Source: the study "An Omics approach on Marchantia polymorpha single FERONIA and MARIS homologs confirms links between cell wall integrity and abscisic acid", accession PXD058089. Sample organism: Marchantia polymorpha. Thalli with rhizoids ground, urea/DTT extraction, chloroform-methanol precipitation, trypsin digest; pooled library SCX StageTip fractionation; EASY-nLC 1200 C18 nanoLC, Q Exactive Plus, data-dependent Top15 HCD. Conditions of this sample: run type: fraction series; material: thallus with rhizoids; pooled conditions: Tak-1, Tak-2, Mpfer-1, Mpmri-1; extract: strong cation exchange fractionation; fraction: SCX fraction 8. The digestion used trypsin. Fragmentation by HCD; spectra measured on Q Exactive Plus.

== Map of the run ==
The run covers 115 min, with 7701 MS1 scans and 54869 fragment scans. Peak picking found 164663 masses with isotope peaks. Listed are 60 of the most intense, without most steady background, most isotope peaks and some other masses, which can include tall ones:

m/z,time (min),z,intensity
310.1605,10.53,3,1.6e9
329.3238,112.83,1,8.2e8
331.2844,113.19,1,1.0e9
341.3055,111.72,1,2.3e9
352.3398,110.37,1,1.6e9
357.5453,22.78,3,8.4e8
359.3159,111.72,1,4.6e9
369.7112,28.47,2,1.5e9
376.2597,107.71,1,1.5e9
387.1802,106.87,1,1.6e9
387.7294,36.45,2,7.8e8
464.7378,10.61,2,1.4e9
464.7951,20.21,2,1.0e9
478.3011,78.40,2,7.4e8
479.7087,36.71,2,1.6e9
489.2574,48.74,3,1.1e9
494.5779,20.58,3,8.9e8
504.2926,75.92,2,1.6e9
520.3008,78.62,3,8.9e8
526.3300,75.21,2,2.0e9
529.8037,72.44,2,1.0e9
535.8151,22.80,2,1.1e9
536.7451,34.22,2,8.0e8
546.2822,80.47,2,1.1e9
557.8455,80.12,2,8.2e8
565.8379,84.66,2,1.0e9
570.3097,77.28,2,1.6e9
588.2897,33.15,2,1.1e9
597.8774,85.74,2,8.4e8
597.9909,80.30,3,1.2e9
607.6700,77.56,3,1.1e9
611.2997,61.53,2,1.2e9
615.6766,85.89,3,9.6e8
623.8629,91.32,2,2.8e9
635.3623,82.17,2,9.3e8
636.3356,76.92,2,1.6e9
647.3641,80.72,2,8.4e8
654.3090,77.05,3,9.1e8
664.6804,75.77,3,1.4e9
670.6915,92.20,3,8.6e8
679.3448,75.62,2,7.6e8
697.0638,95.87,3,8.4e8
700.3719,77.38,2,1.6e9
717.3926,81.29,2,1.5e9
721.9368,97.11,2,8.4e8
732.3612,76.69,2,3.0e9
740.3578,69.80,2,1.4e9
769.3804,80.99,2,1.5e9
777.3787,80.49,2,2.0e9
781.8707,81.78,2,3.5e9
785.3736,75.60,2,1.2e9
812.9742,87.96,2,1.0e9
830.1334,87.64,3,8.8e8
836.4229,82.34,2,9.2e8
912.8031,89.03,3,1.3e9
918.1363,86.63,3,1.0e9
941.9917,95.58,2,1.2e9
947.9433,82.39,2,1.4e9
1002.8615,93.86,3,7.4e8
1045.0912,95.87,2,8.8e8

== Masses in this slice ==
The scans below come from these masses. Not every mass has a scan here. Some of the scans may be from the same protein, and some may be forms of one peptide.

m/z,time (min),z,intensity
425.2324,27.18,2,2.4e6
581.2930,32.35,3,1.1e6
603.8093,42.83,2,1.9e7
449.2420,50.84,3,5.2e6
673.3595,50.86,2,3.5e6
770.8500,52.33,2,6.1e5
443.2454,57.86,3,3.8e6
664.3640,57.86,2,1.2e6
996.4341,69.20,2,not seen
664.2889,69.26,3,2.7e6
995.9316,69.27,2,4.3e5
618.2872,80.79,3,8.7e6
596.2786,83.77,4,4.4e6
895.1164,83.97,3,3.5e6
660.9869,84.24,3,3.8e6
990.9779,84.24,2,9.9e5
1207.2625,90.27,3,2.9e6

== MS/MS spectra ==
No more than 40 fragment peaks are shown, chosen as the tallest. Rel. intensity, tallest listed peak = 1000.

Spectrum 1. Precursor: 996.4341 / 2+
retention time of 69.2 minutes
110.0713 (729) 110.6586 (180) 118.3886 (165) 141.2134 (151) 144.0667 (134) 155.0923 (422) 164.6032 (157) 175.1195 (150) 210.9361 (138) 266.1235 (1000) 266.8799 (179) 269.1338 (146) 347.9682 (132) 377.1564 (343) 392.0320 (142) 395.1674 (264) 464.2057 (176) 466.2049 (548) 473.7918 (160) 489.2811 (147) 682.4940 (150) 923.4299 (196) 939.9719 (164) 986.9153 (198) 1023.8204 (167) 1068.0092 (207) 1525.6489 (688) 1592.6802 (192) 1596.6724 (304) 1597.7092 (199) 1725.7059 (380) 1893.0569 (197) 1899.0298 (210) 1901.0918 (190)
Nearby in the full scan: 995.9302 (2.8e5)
Matched peaks: 110.07 (immonium H), 175.12 (y1), 266.12 (b2), 377.16 (b3-18), 395.17 (b3), 466.20 (b4), 923.43 (y7), 986.92 (parent-18(2+)), 1525.65 (y13), 1596.67 (y14), 1725.71 (y15)
Best candidate: HQEAPSTSDDWVNDFSR with an M+1 precursor
Est. probability: 90%
Close rivals: none in contention
Protein: Uncharacterized protein (AXG93_885s1090, A0A176WCY1)

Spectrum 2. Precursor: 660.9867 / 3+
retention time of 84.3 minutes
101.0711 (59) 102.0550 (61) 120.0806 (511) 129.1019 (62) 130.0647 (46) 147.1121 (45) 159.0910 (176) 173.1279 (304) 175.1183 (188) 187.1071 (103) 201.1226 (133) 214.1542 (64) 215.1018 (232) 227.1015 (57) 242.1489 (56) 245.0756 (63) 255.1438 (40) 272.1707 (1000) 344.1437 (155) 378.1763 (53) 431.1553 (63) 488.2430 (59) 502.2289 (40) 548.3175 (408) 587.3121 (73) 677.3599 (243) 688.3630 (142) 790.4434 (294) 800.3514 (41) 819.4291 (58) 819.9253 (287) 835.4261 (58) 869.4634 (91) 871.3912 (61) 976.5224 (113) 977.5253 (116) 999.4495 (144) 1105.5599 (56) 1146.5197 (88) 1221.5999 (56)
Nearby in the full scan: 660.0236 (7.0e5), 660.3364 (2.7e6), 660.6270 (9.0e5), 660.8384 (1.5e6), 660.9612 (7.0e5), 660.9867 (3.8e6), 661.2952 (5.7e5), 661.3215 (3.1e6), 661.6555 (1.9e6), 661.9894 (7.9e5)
Matched peaks: 101.07 (immonium Q), 102.06 (immonium E), 120.08 (immonium F), 173.13 (a2), 175.12 (y1), 201.12 (b2), 255.14 (y2-17), 272.17 (y2), 488.24 (y4), 587.31 (y5), 688.36 (y6), 800.35 (b7), 835.43 (y7), 871.39 (b8), 999.45 (b9), 1146.52 (b10)
Best candidate: SLEFDHAAQFFTVTDPR
Est. probability: 99%
Close rivals: none in contention
Protein: Amine oxidase domain-containing protein (AXG93_4034s1080, A0A176WQ61)

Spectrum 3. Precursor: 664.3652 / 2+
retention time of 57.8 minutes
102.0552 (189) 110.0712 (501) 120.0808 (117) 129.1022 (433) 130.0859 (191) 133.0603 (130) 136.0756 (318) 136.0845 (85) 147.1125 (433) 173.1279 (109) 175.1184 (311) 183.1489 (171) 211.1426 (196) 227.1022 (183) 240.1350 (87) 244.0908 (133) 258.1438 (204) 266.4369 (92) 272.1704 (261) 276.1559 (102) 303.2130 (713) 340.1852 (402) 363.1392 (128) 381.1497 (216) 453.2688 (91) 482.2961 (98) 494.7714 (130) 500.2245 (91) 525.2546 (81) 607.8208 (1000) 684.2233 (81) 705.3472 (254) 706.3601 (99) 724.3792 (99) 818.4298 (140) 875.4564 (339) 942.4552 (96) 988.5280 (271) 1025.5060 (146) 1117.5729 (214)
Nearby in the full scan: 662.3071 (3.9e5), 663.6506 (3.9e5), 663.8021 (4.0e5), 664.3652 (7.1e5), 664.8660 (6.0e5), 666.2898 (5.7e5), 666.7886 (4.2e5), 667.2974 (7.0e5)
Matched peaks: 102.06 (immonium E), 175.12 (y1), 183.15 (a2), 211.14 (b2), 227.10 (internal PE), 240.14 (internal GLS-18), 258.14 (internal GLS), 303.21 (y2), 340.19 (b3), 453.27 (b4), 494.77 (y9(2+)), 607.82 (y11(2+)), 705.35 (y6), 818.43 (y7), 875.46 (y8), 988.53 (y9), 1025.51 (b10), 1117.57 (y10)
Best candidate: LPELGLSEADKR
Est. probability: 99%
Close rivals: none in contention
Protein: Uncharacterized protein (AXG93_885s1090, A0A176WCY1)

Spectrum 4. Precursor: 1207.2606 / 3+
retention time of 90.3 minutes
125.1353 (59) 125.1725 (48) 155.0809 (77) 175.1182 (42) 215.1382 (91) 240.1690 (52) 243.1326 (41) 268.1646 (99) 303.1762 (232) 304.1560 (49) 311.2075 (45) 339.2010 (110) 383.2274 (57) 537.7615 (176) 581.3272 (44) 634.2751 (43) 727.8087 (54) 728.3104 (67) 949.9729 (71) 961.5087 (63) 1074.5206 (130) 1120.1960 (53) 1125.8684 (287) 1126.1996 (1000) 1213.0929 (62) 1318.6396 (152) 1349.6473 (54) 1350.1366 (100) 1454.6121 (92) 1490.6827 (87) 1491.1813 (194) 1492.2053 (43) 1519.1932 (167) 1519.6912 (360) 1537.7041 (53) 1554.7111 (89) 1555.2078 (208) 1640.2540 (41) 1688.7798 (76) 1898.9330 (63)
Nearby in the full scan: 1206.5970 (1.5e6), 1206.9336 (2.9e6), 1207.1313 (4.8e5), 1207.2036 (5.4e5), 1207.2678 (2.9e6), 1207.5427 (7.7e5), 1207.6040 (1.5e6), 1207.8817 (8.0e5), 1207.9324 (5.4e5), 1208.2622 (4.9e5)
Matched peaks: 175.12 (y1), 215.14 (a2), 243.13 (b2), 268.16 (internal LPG), 303.18 (y2), 339.20 (internal PGLA), 581.33 (b6), 727.81 (y12(2+)), 728.31 (y12(2+) iso1), 1125.87 (y32(3+)), 1126.20 (y32(3+) iso1), 1213.09 (y21(2+)), 1454.61 (y12)
Best candidate: ELPGLAGPGQSADLGGRPLTYLPGSEFENEFDQR with an M+2 precursor
Est. probability: 55%
Close rivals: ELPGLAGPGQ(+0.98)SADLGGRPLTYLPGSEFENEFDQR with an M+1 precursor, 35%
Deamidation and a 13C precursor both add about 1 Da.
Protein: Uncharacterized protein (AXG93_885s1090, A0A176WCY1)

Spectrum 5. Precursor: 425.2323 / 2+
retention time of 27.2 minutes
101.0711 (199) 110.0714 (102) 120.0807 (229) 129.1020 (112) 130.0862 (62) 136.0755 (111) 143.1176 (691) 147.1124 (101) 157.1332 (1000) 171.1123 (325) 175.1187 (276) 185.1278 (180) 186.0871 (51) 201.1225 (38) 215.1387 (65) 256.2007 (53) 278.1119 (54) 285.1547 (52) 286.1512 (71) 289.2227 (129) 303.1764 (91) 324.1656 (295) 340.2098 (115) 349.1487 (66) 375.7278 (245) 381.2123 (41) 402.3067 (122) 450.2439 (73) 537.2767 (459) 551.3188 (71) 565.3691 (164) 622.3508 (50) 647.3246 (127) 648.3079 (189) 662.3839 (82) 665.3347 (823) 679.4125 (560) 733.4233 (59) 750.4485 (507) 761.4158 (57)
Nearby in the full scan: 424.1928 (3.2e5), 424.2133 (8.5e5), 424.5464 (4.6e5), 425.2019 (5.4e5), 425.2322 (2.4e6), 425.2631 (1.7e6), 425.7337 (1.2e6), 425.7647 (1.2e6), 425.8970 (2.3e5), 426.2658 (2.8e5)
Matched peaks: 101.07 (immonium Q), 120.08 (immonium F), 157.13 (a2), 175.12 (y1), 185.13 (b2), 286.15 (y2-17), 303.18 (y2), 324.17 (y5-18(2+)), 450.24 (y3), 537.28 (y4), 647.32 (y5-18), 648.31 (y5-17), 665.33 (y5)
Best candidate: AIQSFQR
Est. probability: 99%
Close rivals: none in contention
Protein: Uncharacterized protein (AXG93_885s1090, A0A176WCY1)

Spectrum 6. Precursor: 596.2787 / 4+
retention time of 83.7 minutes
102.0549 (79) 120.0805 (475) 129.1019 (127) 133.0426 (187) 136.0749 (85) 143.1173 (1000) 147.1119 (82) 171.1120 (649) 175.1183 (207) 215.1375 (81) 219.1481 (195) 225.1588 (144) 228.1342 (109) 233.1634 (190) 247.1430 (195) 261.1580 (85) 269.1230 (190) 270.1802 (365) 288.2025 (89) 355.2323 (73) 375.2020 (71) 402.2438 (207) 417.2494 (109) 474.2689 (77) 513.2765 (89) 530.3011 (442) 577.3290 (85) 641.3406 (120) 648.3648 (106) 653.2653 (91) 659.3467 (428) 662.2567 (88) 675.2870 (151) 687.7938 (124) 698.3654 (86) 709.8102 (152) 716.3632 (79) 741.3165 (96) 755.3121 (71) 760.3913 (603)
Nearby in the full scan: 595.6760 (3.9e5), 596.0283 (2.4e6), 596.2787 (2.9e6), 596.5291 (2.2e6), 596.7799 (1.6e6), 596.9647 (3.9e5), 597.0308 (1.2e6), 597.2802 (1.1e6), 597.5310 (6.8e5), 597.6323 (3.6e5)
Matched peaks: no ion series assigned
Best candidate: no confident match

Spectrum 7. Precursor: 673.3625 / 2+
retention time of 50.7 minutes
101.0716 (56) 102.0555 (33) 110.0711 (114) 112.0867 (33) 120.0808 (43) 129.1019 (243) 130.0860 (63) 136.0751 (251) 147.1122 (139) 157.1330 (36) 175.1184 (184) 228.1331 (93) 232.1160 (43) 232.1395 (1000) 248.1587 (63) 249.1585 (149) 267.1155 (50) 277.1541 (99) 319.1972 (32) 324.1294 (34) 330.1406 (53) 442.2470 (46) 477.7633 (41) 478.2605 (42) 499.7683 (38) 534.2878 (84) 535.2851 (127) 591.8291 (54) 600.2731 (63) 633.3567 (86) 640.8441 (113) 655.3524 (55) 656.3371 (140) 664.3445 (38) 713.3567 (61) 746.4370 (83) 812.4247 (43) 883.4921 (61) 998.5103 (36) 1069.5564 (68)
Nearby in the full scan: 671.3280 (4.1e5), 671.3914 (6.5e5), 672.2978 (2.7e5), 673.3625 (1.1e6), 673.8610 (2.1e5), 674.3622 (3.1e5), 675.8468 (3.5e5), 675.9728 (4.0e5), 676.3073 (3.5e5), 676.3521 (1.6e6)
Matched peaks: 101.07 (immonium Q), 110.07 (immonium H), 129.10 (y1-18), 130.09 (y1-17), 136.08 (immonium Y), 147.11 (y1), 248.16 (y2), 249.16 (a2), 277.15 (b2), 319.20 (y3), 324.13 (internal ADH), 442.25 (y8(2+)), 499.77 (y9(2+)), 534.29 (y5), 535.29 (y10(2+)), 591.83 (y11(2+)), 600.27 (b5), 633.36 (y6), 664.34 (parent-18(2+)), 713.36 (b6), 746.44 (y7), 812.42 (b7), 883.49 (y8), 998.51 (y9), 1069.56 (y10)
Best candidate: YLADHIVSQATK
Est. probability: 99%
Close rivals: none in contention
Protein: Amine oxidase domain-containing protein (AXG93_4034s1080, A0A176WQ61)

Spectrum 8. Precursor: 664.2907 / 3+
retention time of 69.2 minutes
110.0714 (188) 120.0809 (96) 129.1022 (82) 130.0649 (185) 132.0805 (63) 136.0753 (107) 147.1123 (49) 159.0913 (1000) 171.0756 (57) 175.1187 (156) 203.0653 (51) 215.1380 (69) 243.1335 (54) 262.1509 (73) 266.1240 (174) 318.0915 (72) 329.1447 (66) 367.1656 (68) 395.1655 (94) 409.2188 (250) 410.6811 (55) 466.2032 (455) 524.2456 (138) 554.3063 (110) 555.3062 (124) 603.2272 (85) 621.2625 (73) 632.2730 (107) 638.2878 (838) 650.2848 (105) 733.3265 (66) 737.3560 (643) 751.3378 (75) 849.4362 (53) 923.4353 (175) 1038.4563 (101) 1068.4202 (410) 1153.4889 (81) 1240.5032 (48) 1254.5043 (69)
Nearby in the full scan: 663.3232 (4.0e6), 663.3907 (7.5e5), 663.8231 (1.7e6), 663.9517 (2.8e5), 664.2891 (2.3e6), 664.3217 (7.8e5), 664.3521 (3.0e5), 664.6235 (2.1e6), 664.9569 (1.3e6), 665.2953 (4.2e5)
Matched peaks: 110.07 (immonium H), 120.08 (immonium F), 159.09 (immonium W), 175.12 (y1), 203.07 (internal SD), 262.15 (y2), 266.12 (b2), 318.09 (internal SDD), 329.14 (internal QEA), 395.17 (b3), 409.22 (y3), 410.68 (b8-18(2+)), 466.20 (b4), 524.25 (y4), 603.23 (internal PSTSDD), 621.26 (y5-17), 632.27 (b6-18), 638.29 (y5), 650.28 (b6), 733.33 (b7-18), 737.36 (y6), 751.34 (b7), 923.44 (y7), 1038.46 (y8), 1068.42 (b10), 1153.49 (y9), 1254.50 (b11)
Best candidate: HQEAPSTSDDWVNDFSR
Est. probability: 99%
Close rivals: none in contention
Protein: Uncharacterized protein (AXG93_885s1090, A0A176WCY1)

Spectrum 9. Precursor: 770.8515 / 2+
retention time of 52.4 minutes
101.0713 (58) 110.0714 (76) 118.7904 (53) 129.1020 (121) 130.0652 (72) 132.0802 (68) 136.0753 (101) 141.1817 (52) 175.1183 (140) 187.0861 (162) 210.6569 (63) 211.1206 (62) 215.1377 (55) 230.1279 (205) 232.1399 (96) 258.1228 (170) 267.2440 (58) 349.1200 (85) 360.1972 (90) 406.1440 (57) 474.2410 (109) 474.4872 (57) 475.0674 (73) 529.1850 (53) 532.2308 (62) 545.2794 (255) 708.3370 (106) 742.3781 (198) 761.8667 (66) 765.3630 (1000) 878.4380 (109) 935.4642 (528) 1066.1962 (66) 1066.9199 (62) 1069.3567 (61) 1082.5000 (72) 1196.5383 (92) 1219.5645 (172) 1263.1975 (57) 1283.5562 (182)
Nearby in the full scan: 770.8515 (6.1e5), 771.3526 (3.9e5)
Matched peaks: 101.07 (immonium Q), 136.08 (immonium Y), 175.12 (y1), 230.13 (a2), 232.14 (y2), 258.12 (b2), 360.20 (y3), 474.24 (y4), 545.28 (y5), 708.34 (y6), 765.36 (y7), 878.44 (y8), 935.46 (y9), 1082.50 (y10), 1196.54 (y11), 1283.56 (y12)
Best candidate: AWSNM(+15.99)GIGYANQGR
Est. probability: 99%
Close rivals: none in contention
Protein: Uncharacterized protein (AXG93_885s1090, A0A176WCY1)

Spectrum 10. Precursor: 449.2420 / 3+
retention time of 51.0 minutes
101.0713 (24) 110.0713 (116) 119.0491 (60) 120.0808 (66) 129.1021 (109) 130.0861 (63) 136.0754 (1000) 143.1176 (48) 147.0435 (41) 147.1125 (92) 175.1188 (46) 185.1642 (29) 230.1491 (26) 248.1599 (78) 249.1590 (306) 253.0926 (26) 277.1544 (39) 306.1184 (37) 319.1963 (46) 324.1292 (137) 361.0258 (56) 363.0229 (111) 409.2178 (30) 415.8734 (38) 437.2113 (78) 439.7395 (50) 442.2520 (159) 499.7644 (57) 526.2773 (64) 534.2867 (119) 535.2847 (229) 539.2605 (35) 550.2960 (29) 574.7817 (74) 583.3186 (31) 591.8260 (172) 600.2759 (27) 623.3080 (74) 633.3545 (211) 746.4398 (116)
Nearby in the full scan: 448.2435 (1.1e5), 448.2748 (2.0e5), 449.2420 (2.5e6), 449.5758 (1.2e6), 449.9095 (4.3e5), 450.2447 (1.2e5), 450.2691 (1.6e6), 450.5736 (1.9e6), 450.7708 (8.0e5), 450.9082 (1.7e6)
Same neutral mass as scan 7, at another charge and at about the same time. Recurring here: scan 7's y3, y5, y6, y7, y8(2+), y9(2+), y10(2+) and y11(2+).
Matched peaks: 101.07 (immonium Q), 110.07 (immonium H), 129.10 (y1-18), 130.09 (y1-17), 136.08 (immonium Y), 147.11 (y1), 230.15 (y2-18), 248.16 (y2), 249.16 (a2), 253.09 (internal DH), 277.15 (b2), 319.20 (y3), 324.13 (internal ADH), 437.21 (internal LADH), 442.25 (y8(2+)), 499.76 (y9(2+)), 526.28 (y10-18(2+)), 534.29 (y5), 535.28 (y10(2+)), 583.32 (y11-17(2+)), 591.83 (y11(2+)), 600.28 (b5), 633.35 (y6), 746.44 (y7)
Best candidate: YLADHIVSQATK
Est. probability: 99%
Close rivals: none in contention
Protein: Amine oxidase domain-containing protein (AXG93_4034s1080, A0A176WQ61)

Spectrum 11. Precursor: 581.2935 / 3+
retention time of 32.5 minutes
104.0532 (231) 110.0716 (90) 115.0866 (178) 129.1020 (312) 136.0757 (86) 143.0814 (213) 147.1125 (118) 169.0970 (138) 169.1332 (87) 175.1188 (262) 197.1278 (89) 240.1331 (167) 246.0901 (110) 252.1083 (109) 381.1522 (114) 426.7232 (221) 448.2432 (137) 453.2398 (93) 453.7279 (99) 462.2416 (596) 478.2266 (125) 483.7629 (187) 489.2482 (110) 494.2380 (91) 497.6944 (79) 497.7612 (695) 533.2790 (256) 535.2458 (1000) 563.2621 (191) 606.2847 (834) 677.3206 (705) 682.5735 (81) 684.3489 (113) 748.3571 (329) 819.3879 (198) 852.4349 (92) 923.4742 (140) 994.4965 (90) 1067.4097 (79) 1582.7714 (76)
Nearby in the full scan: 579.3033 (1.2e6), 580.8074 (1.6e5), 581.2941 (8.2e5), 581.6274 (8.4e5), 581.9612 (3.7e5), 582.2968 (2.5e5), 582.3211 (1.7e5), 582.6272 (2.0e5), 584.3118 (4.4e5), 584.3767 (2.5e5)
Matched peaks: 104.05 (immonium M), 115.09 (internal AA-28), 143.08 (internal AA), 169.10 (internal PA), 169.13 (internal PV-28), 175.12 (y1), 197.13 (internal PV), 240.13 (internal PAA), 246.09 (b2), 426.72 (b9(2+)), 453.24 (b10-18(2+)), 453.73 (b10-17(2+)), 462.24 (b10(2+)), 478.23 (y4), 489.25 (b11-17(2+)), 497.76 (b11(2+)), 533.28 (b12(2+)), 535.25 (y5), 606.28 (y6), 677.32 (y7), 684.35 (b7), 748.36 (y8), 819.39 (y9), 852.43 (b9), 923.47 (b10)
Best candidate: MNGGKPVPAAAAAAGSSER
Est. probability: 99%
Close rivals: none in contention
Protein: Amine oxidase domain-containing protein (AXG93_4034s1080, A0A176WQ61)

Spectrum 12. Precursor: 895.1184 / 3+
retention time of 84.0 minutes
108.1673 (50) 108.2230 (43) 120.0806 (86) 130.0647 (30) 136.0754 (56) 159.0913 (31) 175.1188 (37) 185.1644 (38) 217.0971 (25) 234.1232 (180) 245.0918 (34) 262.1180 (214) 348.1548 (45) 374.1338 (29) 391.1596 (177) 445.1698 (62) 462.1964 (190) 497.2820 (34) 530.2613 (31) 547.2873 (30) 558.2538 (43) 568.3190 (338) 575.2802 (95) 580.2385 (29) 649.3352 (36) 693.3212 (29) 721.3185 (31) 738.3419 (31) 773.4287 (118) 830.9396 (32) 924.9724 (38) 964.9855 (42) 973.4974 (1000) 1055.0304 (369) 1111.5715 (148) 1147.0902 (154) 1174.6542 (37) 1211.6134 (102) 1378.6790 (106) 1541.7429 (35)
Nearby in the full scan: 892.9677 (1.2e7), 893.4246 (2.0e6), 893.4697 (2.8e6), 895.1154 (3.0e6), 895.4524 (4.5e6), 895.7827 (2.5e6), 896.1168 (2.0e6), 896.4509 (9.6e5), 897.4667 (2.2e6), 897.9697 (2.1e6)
Matched peaks: 120.08 (immonium F), 136.08 (immonium Y), 175.12 (y1), 234.12 (a2), 245.09 (b2-17), 262.12 (b2), 348.15 (internal FEA), 374.13 (b3-17), 391.16 (b3), 445.17 (b4-17), 462.20 (b4), 497.28 (y4), 547.29 (a5), 558.25 (b5-17), 568.32 (y5), 575.28 (b5), 721.32 (b6-17), 738.34 (b6), 773.43 (y15(2+)), 830.94 (y16(2+)), 924.97 (y18(2+)), 964.99 (y19-17(2+)), 973.50 (y19(2+)), 1055.03 (y20(2+)), 1111.57 (y21(2+)), 1147.09 (y22(2+)), 1174.65 (y11), 1211.61 (y23(2+))
Best candidate: NFEALYPGMDSAGRPPLALDAPPQR
Est. probability: 99%
Close rivals: none in contention
Protein: Uncharacterized protein (AXG93_885s1090, A0A176WCY1)

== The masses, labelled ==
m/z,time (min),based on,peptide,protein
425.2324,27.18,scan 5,AIQSFQR,Uncharacterized protein (A0A176WCY1)
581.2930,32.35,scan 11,MNGGKPVPAAAAAAGSSER,Amine oxidase domain-containing protein (A0A176WQ61)
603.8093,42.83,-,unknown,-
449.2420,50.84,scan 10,YLADHIVSQATK,Amine oxidase domain-containing protein (A0A176WQ61)
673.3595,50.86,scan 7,YLADHIVSQATK,Amine oxidase domain-containing protein (A0A176WQ61)
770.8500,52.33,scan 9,AWSNM(+15.99)GIGYANQGR,Uncharacterized protein (A0A176WCY1)
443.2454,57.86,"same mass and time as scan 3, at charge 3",LPELGLSEADKR,Uncharacterized protein (A0A176WCY1)
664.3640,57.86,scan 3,LPELGLSEADKR,Uncharacterized protein (A0A176WCY1)
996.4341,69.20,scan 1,HQEAPSTSDDWVNDFSR with an M+1 precursor,Uncharacterized protein (A0A176WCY1)
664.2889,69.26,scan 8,HQEAPSTSDDWVNDFSR,Uncharacterized protein (A0A176WCY1)
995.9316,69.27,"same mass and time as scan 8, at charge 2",HQEAPSTSDDWVNDFSR,Uncharacterized protein (A0A176WCY1)
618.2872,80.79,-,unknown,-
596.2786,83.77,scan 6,unknown,-
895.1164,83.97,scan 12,NFEALYPGMDSAGRPPLALDAPPQR,Uncharacterized protein (A0A176WCY1)
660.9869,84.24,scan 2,SLEFDHAAQFFTVTDPR,Amine oxidase domain-containing protein (A0A176WQ61)
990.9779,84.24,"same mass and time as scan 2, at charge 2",SLEFDHAAQFFTVTDPR,Amine oxidase domain-containing protein (A0A176WQ61)
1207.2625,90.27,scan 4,ELPGLAGPGQSADLGGRPLTYLPGSEFENEFDQR with an M+2 precursor (uncertain),Uncharacterized protein (A0A176WCY1)

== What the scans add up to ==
- Scans 1, 3, 4, 5, 8, 9 and 12: 6 peptides of Uncharacterized protein (AXG93_885s1090, A0A176WCY1). These scans cover residues 48-81, 126-150, 174-185, 403-419, 634-640 and 685-698 of its 753 residues.
- Scans 2, 7, 10 and 11: 3 peptides of Amine oxidase domain-containing protein (AXG93_4034s1080, A0A176WQ61). These scans cover residues 258-276, 419-435 and 482-493 of its 761 residues.